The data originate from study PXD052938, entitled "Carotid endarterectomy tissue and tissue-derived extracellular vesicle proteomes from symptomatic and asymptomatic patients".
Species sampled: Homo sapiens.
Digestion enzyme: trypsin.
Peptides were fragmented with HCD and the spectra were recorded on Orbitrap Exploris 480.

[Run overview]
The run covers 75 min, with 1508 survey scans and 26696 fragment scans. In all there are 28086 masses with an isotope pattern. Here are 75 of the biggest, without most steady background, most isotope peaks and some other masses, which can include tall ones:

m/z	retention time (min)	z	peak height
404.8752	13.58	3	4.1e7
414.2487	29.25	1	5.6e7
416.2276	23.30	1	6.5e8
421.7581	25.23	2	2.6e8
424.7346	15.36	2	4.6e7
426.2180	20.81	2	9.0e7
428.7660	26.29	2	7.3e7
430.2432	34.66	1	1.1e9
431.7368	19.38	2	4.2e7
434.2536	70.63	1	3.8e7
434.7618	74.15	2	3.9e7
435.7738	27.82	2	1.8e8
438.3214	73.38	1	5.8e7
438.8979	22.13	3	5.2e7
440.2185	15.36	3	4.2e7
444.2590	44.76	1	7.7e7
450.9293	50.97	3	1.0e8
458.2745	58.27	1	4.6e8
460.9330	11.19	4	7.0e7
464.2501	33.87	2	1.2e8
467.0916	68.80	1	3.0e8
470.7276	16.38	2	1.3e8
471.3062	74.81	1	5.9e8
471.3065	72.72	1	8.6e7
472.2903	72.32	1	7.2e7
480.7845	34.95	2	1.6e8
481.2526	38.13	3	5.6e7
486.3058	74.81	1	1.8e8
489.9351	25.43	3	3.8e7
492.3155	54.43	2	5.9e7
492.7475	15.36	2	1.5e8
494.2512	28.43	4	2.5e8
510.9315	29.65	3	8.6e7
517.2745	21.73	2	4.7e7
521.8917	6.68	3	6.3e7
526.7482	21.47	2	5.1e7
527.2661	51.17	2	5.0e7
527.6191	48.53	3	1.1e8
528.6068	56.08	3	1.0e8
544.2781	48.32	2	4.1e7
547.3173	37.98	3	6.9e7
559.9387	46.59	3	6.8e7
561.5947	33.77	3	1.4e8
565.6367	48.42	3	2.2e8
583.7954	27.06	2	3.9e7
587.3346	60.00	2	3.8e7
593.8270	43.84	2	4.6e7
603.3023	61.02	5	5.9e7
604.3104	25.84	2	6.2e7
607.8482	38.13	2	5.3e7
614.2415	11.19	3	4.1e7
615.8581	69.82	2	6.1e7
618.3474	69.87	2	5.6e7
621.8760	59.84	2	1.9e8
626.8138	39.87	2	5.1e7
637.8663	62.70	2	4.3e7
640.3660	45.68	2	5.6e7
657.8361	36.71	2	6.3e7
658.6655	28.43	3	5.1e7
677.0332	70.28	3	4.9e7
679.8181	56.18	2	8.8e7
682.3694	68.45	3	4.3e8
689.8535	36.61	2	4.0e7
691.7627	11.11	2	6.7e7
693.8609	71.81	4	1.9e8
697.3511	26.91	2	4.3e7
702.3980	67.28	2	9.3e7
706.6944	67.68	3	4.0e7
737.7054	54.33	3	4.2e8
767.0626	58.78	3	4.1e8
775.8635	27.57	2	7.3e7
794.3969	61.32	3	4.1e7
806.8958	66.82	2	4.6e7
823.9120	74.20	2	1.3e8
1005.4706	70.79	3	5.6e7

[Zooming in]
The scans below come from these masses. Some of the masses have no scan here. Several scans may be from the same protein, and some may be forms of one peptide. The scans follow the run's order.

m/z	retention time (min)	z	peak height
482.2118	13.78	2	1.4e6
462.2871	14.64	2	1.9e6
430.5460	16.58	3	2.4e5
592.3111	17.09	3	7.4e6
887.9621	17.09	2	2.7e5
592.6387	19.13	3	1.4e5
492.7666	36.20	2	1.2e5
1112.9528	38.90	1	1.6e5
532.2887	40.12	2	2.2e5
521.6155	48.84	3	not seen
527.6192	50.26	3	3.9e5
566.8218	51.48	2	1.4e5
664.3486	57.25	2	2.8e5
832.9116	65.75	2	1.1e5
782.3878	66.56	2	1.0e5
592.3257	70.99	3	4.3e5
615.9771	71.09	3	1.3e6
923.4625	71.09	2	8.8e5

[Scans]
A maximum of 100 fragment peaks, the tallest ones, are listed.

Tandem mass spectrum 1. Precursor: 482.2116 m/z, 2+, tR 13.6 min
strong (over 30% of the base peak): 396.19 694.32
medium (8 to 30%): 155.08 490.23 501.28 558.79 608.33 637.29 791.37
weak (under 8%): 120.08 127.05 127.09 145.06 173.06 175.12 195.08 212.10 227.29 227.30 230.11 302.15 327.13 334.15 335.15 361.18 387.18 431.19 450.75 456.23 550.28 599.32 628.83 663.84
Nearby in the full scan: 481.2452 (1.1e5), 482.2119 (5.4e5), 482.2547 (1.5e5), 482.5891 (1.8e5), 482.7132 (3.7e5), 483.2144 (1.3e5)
ID: GDPGFEGER
Estimated probability: 0.99
Other candidates: none close
Peak identities: 120.08: imm. F | 127.09: PG-CO internal | 145.06: a2+ | 155.08: PG internal | 173.06: b2+ | 175.12: y1+ | 302.15: PGF internal | 327.13: b4+ | 361.18: y3+ | 387.18: y7-H2O++ | 396.19: y7++ | 431.19: PGFE internal | 490.23: y4+ | 637.29: y5+ | 694.32: y6+ | 791.37: y7+

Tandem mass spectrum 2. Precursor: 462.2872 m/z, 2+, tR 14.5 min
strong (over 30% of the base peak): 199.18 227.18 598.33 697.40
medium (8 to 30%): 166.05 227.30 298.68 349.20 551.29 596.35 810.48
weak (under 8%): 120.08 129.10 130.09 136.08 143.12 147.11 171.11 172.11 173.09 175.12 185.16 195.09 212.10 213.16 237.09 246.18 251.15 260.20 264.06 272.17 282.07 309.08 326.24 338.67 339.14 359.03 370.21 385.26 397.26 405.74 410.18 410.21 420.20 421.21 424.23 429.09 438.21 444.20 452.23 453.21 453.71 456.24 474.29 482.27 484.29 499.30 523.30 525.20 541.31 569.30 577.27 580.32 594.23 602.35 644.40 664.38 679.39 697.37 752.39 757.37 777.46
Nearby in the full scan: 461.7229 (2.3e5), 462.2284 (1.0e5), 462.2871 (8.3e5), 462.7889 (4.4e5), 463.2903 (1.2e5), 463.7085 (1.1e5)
ID: LLVGGSHLK
Estimated probability: 0.99
Other candidates: none close
Peak identities: 129.10: y1-H2O+ | 130.09: y1-NH3+ | 147.11: y1+ | 185.16: LV-CO internal | 199.18: a2+ | 213.16: LV internal | 227.18: b2+ | 251.15: HL internal | 260.20: y2+ | 326.24: b3+ | 339.14: GGSH internal | 349.20: y7++ | 397.26: y3+ | 405.74: y8++ | 484.29: y4+ | 523.30: y5-H2O+ | 541.31: y5+ | 580.32: y6-H2O+ | 598.33: y6+ | 664.38: b7+ | 679.39: y7-H2O+ | 697.40: y7+ | 777.46: b8+ | 810.48: y8+

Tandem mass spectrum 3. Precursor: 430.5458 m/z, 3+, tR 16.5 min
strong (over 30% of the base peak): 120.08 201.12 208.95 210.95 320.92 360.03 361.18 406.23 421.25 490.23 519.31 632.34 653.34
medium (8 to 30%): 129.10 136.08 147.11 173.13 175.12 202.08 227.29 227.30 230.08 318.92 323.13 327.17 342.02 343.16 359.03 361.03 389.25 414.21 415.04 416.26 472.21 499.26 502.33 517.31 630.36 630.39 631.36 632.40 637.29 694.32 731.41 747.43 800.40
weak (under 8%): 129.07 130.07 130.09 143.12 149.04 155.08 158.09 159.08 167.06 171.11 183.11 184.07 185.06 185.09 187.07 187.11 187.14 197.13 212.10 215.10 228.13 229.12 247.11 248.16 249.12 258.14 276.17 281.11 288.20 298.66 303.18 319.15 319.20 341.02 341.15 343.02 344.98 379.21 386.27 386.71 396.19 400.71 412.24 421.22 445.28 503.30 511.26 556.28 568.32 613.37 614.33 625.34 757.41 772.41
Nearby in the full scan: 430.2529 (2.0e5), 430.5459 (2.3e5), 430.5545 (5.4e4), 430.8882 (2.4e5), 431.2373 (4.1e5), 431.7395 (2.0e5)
Against scan 1, the neutral mass is about 326.21 Da heavier. Recurring here: that scan's y1+, y3+, y4+, y5+, y6+ and y7++. Shifted by that mass: that scan's b2+ to 499.26 (b5+ here), b4+ to 653.34 (b7+ here).
ID: GLRGDPGFEGER
Estimated probability: 0.99
Other candidates: none close
Peak identities: 120.08: imm. F | 143.12: a2+ | 158.09: y1-NH3+ | 171.11: b2+ | 175.12: y1+ | 298.66: b6++ | 319.15: y5++ | 327.17: b7++ | 361.18: y3+ | 396.19: y7++ | 400.71: b8++ | 472.21: y4-H2O+ | 490.23: y4+ | 499.26: b5+ | 625.34: a7+ | 637.29: y5+ | 653.34: b7+ | 694.32: y6+ | 772.41: a8+ | 800.40: b8+

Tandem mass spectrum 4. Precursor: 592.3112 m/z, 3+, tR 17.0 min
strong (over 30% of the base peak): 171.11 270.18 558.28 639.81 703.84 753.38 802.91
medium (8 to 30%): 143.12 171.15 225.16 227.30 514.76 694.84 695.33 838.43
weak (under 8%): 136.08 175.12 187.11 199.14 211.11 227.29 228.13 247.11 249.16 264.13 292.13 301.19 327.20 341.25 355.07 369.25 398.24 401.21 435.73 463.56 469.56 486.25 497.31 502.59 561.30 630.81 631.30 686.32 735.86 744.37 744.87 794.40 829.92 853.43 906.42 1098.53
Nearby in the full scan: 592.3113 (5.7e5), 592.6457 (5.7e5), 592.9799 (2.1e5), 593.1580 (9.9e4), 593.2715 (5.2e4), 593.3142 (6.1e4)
ID: VAVVQYSGTGQQRPER
Estimated probability: 0.99
Other candidates: none close
Peak identities: 136.08: imm. Y | 143.12: a2+ | 171.11: b2+ | 171.15: VV-CO internal | 175.12: y1+ | 199.14: VV internal | 228.13: VQ internal | 264.13: QY-CO internal | 270.18: b3+ | 292.13: QY internal | 327.20: VVQ internal | 341.25: a4+ | 369.25: b4+ | 398.24: AVVQ internal | 401.21: y3+ | 435.73: y7++ | 486.25: y8++ | 497.31: b5+ | 502.59: y13+++ | 514.76: y9++ | 558.28: y10++ | 630.81: y11-H2O++ | 631.30: y11-NH3++ | 639.81: y11++ | 694.84: y12-H2O++ | 695.33: y12-NH3++ | 703.84: y12++ | 744.37: y13-H2O++ | 744.87: y13-NH3++ | 753.38: y13++ | 794.40: y14-NH3++ | 802.91: y14++ | 829.92: y15-NH3++ | 838.43: y15++ | 853.43: y7-NH3+ | 1098.53: y10-NH3+

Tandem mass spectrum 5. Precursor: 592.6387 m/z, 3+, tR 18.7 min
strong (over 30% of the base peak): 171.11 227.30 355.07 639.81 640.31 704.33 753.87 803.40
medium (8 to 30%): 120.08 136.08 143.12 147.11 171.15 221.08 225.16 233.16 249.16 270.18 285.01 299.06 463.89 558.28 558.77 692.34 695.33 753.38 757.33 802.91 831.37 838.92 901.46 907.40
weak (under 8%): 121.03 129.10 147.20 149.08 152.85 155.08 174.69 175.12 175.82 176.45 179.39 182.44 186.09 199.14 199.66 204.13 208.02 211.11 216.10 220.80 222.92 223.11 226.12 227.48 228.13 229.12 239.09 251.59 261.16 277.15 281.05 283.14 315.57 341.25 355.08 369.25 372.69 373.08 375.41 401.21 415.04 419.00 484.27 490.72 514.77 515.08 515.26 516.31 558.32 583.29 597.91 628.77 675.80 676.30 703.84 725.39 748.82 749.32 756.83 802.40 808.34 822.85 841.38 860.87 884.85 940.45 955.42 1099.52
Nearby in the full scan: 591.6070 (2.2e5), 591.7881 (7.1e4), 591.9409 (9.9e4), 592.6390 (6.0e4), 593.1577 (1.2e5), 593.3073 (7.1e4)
ID: VAVVQYSGTGQ[Deamidated]QRPER
Estimated probability: 0.45
Other candidates: VAVVQYSGTGQQ[Deamidated]RPER (0.40); VAVVQ[Deamidated]YSGTGQQRPER (0.05)
Peak identities (first sequence): 136.08: imm. Y | 143.12: a2+ | 171.11: b2+ | 175.12: y1+ | 216.10: GTG internal | 270.18: b3+ | 341.25: a4+ | 369.25: b4+ | 401.21: y3+ | 515.26: y9++ | 558.77: y10++ | 640.31: y11++ | 695.33: y12-H2O++ | 704.33: y12++ | 753.87: y13++ | 803.40: y14++ | 838.92: y15++ | 1099.52: y10-NH3+

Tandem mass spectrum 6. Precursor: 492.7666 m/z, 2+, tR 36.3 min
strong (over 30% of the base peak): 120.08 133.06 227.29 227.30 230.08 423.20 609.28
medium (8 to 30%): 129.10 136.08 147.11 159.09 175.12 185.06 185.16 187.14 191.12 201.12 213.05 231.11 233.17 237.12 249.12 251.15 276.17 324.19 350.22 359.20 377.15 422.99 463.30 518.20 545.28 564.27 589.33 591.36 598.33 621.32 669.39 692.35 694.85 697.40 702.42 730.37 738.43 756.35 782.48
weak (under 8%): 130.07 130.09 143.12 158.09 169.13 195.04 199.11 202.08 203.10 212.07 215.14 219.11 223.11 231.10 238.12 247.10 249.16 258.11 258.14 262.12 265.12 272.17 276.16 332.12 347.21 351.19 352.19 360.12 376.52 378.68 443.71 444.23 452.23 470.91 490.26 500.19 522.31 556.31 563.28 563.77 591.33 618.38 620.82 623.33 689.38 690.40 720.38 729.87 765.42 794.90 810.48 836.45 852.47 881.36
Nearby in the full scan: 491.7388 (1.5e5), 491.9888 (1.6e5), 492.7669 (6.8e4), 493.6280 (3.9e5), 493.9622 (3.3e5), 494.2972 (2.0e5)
ID: VIHLQFNN
Estimated probability: 0.95
Other candidates: none close
Peak identities: 120.08: imm. F | 133.06: y1+ | 185.16: a2+ | 230.08: y2-NH3+ | 247.10: y2+ | 350.22: b3+ | 377.15: y3-NH3+ | 463.30: b4+ | 591.36: b5+ | 738.43: b6+ | 852.47: b7+

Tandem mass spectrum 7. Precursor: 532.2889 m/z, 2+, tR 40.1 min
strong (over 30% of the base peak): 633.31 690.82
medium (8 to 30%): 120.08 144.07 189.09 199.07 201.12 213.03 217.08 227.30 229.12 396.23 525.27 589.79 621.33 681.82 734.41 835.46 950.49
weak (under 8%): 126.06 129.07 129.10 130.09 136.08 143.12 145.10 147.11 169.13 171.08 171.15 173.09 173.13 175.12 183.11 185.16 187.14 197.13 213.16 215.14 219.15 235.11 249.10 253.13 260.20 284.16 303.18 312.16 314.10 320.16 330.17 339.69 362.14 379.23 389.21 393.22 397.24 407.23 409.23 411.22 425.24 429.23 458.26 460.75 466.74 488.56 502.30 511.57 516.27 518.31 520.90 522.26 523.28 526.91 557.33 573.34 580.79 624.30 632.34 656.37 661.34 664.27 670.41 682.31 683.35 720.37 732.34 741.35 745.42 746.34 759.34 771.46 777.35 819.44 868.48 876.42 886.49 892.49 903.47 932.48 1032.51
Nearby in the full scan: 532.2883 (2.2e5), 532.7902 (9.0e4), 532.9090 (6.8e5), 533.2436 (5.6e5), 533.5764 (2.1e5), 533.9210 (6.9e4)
ID: IDTIVDM[Oxidation]IK
Estimated probability: 0.99
Other candidates: none close
Peak identities: 129.10: y1-H2O+ | 130.09: y1-NH3+ | 147.11: y1+ | 201.12: a2+ | 229.12: b2+ | 260.20: y2+ | 312.16: b3-H2O+ | 330.17: b3+ | 362.14: VDM[Oxidation] internal | 407.23: y3+ | 409.23: y7-H2O++ | 425.24: b4-H2O+ | 429.23: DTIV internal | 458.26: y4-CH4SO+ | 466.74: y8-H2O++ | 522.26: y4+ | 523.28: precursor-H2O++ | 557.33: y5-CH4SO+ | 621.33: y5+ | 670.41: y6-CH4SO+ | 734.41: y6+ | 771.46: y7-CH4SO+ | 835.46: y7+ | 886.49: y8-CH4SO+ | 932.48: y8-H2O+ | 950.49: y8+

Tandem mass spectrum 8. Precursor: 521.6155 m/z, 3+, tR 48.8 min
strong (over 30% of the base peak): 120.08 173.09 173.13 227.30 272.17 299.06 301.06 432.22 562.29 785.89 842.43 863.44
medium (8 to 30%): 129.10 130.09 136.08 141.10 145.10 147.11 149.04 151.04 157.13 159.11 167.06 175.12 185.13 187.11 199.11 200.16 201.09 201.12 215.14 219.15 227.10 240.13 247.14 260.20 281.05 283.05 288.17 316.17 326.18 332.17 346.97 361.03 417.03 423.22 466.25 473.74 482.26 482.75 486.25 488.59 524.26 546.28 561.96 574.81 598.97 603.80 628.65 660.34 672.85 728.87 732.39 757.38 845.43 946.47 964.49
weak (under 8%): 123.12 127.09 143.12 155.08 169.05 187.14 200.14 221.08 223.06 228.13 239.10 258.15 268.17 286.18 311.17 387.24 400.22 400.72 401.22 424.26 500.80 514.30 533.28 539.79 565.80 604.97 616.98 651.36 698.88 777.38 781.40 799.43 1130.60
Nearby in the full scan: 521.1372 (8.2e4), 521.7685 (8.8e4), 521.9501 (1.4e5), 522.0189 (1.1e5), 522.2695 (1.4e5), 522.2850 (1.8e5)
ID: unknown

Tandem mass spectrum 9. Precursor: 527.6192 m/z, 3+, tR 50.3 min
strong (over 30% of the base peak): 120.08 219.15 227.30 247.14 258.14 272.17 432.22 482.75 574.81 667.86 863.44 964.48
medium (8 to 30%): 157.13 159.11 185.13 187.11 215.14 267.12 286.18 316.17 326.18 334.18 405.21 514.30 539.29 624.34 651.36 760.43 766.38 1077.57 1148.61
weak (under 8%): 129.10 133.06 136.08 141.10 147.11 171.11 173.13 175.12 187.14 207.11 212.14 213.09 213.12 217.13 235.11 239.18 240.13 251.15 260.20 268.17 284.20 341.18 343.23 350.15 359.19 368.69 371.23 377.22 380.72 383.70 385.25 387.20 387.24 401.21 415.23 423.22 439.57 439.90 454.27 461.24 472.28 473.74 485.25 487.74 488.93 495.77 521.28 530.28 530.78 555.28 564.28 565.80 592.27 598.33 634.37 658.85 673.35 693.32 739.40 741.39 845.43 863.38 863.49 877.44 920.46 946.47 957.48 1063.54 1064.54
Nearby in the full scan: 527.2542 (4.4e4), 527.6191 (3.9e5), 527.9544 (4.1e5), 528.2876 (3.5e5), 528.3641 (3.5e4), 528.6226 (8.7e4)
ID: VFSVAITPDHLEPR
Estimated probability: 0.99
Other candidates: none close
Peak identities: 120.08: imm. F | 157.13: AI-CO internal | 159.11: SV-CO internal | 171.11: VA internal | 175.12: y1+ | 185.13: AI internal | 187.11: SV internal | 187.14: IT-CO internal | 207.11: FS-CO internal | 213.09: PD internal | 215.14: IT internal | 219.15: a2+ | 235.11: FS internal | 240.13: SVA-H2O internal | 247.14: b2+ | 251.15: HL internal | 258.14: SVA internal | 268.17: AIT-H2O internal | 272.17: y2+ | 284.20: VAI internal | 286.18: AIT internal | 316.17: b3-H2O+ | 326.18: y5++ | 334.18: b3+ | 350.15: PDH internal | 371.23: SVAI internal | 383.70: y6++ | 385.25: VAIT internal | 401.21: y3+ | 405.21: FSVA internal | 415.23: b4-H2O+ | 423.22: y7-H2O++ | 432.22: y7++ | 473.74: y8-H2O++ | 482.75: y8++ | 514.30: y4+ | 530.28: y9-H2O++ | 530.78: y9-H2O++ isotope | 539.29: y9++ | 565.80: y10-H2O++ | 574.81: y10++ | 592.27: PDHLE internal | 624.34: y11++ | 651.36: y5+ | 658.85: y12-H2O++ | 667.86: y12++ | 741.39: y13++ | 766.38: y6+ | 845.43: y7-H2O+ | 863.44: y7+ | 946.47: y8-H2O+ | 964.48: y8+ | 1077.57: y9+ | 1148.61: y10+

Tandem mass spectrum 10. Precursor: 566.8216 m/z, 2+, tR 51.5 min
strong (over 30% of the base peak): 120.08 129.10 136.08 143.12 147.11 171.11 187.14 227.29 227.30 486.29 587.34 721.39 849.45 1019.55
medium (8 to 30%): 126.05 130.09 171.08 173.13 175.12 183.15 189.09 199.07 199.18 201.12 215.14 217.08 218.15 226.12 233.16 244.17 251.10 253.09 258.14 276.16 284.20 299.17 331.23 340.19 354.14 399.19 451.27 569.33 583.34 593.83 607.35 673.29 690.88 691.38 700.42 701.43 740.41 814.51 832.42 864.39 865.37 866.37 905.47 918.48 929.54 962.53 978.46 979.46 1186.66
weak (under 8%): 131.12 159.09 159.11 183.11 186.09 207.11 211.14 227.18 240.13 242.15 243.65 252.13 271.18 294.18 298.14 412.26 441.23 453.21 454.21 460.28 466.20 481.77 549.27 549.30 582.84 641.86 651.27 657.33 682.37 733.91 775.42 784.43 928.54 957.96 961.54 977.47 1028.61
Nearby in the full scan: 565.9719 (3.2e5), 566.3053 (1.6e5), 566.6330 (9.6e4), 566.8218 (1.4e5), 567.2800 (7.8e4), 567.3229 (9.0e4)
ID: IGLQNFEIAK
Estimated probability: 0.99
Other candidates: none close
Peak identities: 120.08: imm. F | 129.10: y1-H2O+ | 130.09: y1-NH3+ | 143.12: a2+ | 147.11: y1+ | 171.11: b2+ | 201.12: y2-NH3+ | 218.15: y2+ | 284.20: b3+ | 299.17: GLQ internal | 331.23: y3+ | 412.26: b4+ | 460.28: y4+ | 481.77: y8++ | 607.35: y5+ | 721.39: y6+ | 832.42: y7-NH3+ | 849.45: y7+ | 962.53: y8+ | 1019.55: y9+

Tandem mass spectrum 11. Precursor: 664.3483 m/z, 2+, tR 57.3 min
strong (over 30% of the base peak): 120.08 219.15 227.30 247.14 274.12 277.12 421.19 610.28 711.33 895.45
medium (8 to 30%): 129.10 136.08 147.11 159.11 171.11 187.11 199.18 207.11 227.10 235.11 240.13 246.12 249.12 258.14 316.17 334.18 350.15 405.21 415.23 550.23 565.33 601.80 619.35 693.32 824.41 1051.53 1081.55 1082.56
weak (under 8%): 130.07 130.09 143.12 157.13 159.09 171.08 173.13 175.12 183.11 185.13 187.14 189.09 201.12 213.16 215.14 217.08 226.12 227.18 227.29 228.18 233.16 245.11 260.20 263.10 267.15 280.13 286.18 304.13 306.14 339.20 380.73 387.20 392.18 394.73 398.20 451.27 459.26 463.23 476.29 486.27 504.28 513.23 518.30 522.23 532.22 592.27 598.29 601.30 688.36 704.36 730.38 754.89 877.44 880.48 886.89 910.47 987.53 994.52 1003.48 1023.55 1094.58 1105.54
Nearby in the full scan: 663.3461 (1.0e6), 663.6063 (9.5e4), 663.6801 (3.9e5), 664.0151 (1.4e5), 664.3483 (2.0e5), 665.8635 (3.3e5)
Against scan 9, the neutral mass is about 253.15 Da lighter. Shared peaks include scan 9's b2+ and b3+. Moved by the same mass: scan 9's y5+ to 398.20 (y3+ here), y6+ to 513.23 (y4+ here), y7+ to 610.28 (y5+ here), y8+ to 711.33 (y6+ here), y9+ to 824.41 (y7+ here).
ID: VFSVAITPDHLE
Estimated probability: 0.99
Other candidates: none close
Peak identities: 120.08: imm. F | 219.15: a2+ | 240.13: SVA-H2O internal | 247.14: b2+ | 258.14: SVA internal | 286.18: AIT internal | 316.17: b3-H2O+ | 334.18: b3+ | 350.15: PDH internal | 398.20: y3+ | 405.21: FSVA internal | 415.23: b4-H2O+ | 463.23: PDHL internal | 476.29: a5+ | 486.27: b5-H2O+ | 504.28: b5+ | 513.23: y4+ | 592.27: y5-H2O+ | 610.28: y5+ | 693.32: y6-H2O+ | 711.33: y6+ | 824.41: y7+ | 877.44: y8-H2O+ | 895.45: y8+ | 994.52: y9+ | 1081.55: y10+ | 1082.56: y10+ isotope

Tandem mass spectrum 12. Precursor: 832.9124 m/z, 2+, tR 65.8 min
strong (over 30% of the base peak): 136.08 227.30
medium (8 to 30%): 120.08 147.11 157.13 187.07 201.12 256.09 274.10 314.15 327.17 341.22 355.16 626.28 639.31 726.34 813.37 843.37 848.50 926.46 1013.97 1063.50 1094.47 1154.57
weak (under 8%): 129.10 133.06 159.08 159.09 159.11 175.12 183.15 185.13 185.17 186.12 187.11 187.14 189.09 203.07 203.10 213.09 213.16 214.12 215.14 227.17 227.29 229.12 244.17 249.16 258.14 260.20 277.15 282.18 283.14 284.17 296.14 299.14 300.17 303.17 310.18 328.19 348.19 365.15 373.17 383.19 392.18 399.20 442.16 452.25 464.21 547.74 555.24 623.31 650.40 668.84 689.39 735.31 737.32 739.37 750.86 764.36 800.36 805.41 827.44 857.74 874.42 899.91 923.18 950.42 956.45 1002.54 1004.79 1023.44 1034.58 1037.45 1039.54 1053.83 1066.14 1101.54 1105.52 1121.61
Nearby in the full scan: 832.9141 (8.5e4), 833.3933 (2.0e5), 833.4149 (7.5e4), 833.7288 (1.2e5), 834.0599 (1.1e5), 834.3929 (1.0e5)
ID: ALYYDLISSPDIHGT
Estimated probability: 0.99
Other candidates: none close
Peak identities: 136.08: imm. Y | 157.13: a2+ | 159.08: y2-H2O+ | 185.13: b2+ | 296.14: y3-H2O+ | 314.15: y3+ | 348.19: b3+ | 392.18: YDL internal | 442.16: YYD internal | 555.24: LYYD internal | 626.28: b5+ | 639.31: y6+ | 726.34: y7+ | 739.37: b6+ | 813.37: y8+ | 926.46: y9+ | 1039.54: y10+ | 1154.57: y11+

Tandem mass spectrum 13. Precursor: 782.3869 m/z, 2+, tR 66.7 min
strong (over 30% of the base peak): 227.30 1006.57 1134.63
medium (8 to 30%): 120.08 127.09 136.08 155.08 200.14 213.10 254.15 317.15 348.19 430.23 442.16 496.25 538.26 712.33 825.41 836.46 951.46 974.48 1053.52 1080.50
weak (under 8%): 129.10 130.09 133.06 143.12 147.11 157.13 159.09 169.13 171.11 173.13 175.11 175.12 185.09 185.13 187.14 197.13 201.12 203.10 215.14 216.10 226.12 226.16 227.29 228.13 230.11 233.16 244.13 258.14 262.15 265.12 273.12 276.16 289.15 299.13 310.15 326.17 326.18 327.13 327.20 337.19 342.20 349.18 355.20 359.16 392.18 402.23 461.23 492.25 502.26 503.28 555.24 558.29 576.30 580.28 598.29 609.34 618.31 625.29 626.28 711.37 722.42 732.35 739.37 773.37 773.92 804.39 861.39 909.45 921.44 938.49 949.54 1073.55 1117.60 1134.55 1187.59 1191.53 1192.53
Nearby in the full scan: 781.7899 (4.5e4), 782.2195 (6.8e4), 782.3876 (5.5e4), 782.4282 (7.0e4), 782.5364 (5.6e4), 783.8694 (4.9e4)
Against scan 12, this peptide measures about 101.05 Da lighter. The peaks in common include scan 12's b2+, b3+, b5+ and b6+. Shifted by that mass: scan 12's y3+ to 213.10 (y2+ here), y6+ to 538.26 (y5+ here), y7+ to 625.29 (y6+ here), y8+ to 712.33 (y7+ here), y9+ to 825.41 (y8+ here).
ID: ALYYDLISSPDIHG
Estimated probability: 0.99
Other candidates: none close
Peak identities: 136.08: imm. Y | 157.13: a2+ | 185.13: b2+ | 213.10: y2+ | 326.18: y3+ | 348.19: b3+ | 538.26: y5+ | 598.29: a5+ | 625.29: y6+ | 626.28: b5+ | 711.37: a6+ | 712.33: y7+ | 739.37: b6+ | 825.41: y8+ | 938.49: y9+ | 1053.52: y10+

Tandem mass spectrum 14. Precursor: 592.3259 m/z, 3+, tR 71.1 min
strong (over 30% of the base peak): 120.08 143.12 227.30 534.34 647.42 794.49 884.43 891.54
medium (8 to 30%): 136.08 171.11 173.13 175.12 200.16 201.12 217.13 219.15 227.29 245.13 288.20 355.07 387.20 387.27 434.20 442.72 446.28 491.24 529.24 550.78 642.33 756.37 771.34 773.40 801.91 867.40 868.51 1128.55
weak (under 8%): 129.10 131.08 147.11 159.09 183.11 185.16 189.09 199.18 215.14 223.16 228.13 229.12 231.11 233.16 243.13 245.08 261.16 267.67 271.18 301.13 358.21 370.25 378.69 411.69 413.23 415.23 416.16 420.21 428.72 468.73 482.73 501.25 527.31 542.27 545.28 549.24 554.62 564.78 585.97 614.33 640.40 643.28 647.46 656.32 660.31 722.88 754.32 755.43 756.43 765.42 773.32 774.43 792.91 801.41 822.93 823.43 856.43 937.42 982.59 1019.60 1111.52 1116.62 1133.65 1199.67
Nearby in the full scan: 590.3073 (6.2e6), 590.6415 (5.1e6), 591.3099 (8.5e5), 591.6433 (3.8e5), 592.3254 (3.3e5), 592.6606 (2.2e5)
ID: LDYHLNQPFIFVLR
Estimated probability: 0.99
Other candidates: none close
Peak identities: 120.08: imm. F | 136.08: imm. Y | 175.12: y1+ | 201.12: a2+ | 217.13: PF-CO internal | 228.13: LN internal | 229.12: b2+ | 233.16: FI-CO internal | 245.13: PF internal | 261.16: FI internal | 267.67: y4++ | 271.18: y2-NH3+ | 288.20: y2+ | 301.13: YH internal | 358.21: PFI internal | 370.25: y3-NH3+ | 378.69: b6++ | 387.27: y3+ | 416.16: DYH internal | 434.20: b7-NH3++ | 442.72: b7++ | 446.28: y7++ | 482.73: b8-NH3++ | 491.24: b8++ | 501.25: a4+ | 529.24: b4+ | 534.34: y4+ | 564.78: b9++ | 614.33: a5+ | 642.33: b5+ | 647.42: y5+ | 756.37: b6+ | 765.42: y12-NH3++ | 794.49: y6+ | 822.93: y13-NH3++ | 823.43: y13-NH3++ isotope | 856.43: a7+ | 867.40: b7-NH3+ | 884.43: b7+ | 891.54: y7+ | 1019.60: y8+ | 1111.52: b9-NH3+ | 1116.62: y9-NH3+ | 1128.55: b9+ | 1133.65: y9+

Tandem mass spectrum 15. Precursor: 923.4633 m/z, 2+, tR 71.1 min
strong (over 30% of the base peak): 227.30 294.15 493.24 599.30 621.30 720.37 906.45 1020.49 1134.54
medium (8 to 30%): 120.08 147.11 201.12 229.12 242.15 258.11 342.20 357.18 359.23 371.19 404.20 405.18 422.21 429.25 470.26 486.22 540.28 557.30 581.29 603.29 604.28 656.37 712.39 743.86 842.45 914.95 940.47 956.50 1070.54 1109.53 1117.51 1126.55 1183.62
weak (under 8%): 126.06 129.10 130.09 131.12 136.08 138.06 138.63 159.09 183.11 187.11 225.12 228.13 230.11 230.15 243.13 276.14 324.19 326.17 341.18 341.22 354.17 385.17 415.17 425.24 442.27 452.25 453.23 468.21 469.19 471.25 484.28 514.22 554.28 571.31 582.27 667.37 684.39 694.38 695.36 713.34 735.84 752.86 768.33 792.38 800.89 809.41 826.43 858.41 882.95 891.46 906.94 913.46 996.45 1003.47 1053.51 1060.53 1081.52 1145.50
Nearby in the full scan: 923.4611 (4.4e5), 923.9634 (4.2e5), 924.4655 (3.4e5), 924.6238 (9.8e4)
ID: LDLQEINNWVQAQM[Oxidation]K
Estimated probability: 0.99
Other candidates: none close
Peak identities: 129.10: y1-H2O+ | 130.09: y1-NH3+ | 147.11: y1+ | 159.09: imm. W | 201.12: a2+ | 225.12: EI-H2O internal | 228.13: IN internal | 229.12: b2+ | 230.11: QE-CO internal | 230.15: y2-CH4SO+ | 242.15: LQ internal | 243.13: EI internal | 258.11: QE internal | 276.14: y2-H2O+ | 294.15: y2+ | 324.19: b3-H2O+ | 342.20: b3+ | 357.18: DLQ internal | 371.19: LQE internal | 404.20: y3-H2O+ | 405.18: y3-NH3+ | 415.17: NNW internal | 422.21: y3+ | 429.25: y4-CH4SO+ | 442.27: a4+ | 452.25: b4-H2O+ | 453.23: b4-NH3+ | 470.26: b4+ | 484.28: LQEI internal | 486.22: DLQE internal | 493.24: y4+ | 557.30: y5-CH4SO+ | 571.31: a5+ | 581.29: b5-H2O+ | 582.27: b5-NH3+ | 599.30: b5+ | 604.28: y5-NH3+ | 621.30: y5+ | 656.37: y6-CH4SO+ | 684.39: a6+ | 694.38: b6-H2O+ | 695.36: b6-NH3+ | 712.39: b6+ | 720.37: y6+ | 743.86: y12-H2O++ | 752.86: y12++ | 800.89: y13-NH3++ | 809.41: y13++ | 826.43: b7+ | 842.45: y7-CH4SO+ | 858.41: y14-NH3++ | 891.46: precursor-CH4SO++ | 906.45: y7+ | 914.95: precursor-NH3++ | 940.47: b8+ | 956.50: y8-CH4SO+ | 1003.47: y8-NH3+ | 1020.49: y8+ | 1070.54: y9-CH4SO+ | 1109.53: b9-NH3+ | 1117.51: y9-NH3+ | 1126.55: b9+ | 1134.54: y9+ | 1183.62: y10-CH4SO+

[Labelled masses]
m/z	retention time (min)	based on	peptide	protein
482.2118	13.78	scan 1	GDPGFEGER	COL6A1
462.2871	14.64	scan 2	LLVGGSHLK	COL6A1
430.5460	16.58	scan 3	GLRGDPGFEGER	COL6A1
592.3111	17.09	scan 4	VAVVQYSGTGQQRPER	COL6A1
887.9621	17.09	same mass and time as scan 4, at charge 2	VAVVQYSGTGQQRPER	COL6A1
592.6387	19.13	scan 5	VAVVQYSGTGQ[Deamidated]QRPER (site uncertain)	COL6A1
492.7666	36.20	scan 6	VIHLQFNN	OGN
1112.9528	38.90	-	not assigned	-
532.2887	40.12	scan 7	IDTIVDM[Oxidation]IK	COL6A1
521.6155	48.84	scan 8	not assigned	-
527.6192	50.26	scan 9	VFSVAITPDHLEPR	COL6A1
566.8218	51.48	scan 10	IGLQNFEIAK	COL6A1
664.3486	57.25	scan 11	VFSVAITPDHLE	COL6A1
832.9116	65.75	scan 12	ALYYDLISSPDIHGT	SERPINF1
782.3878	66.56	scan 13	ALYYDLISSPDIHG	SERPINF1
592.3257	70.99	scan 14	LDYHLNQPFIFVLR	SERPINF1
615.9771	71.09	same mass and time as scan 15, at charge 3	LDLQEINNWVQAQM[Oxidation]K	SERPINF1
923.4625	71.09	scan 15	LDLQEINNWVQAQM[Oxidation]K	SERPINF1

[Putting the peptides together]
- Scans 1, 2, 3, 4, 5, 7, 9, 10 and 11: 8 peptides of Collagen alpha-1(VI) chain (COL6A1, P12109). These scans cover residues 140-148, 186-199, 232-240, 260-271, 626-635 and 873-888 of its 1028 residues.
- Scans 12, 13, 14 and 15: 4 peptides of Pigment epithelium-derived factor (SERPINF1, P36955). These scans cover residues 107-121, 175-189 and 386-399 of its 418 residues.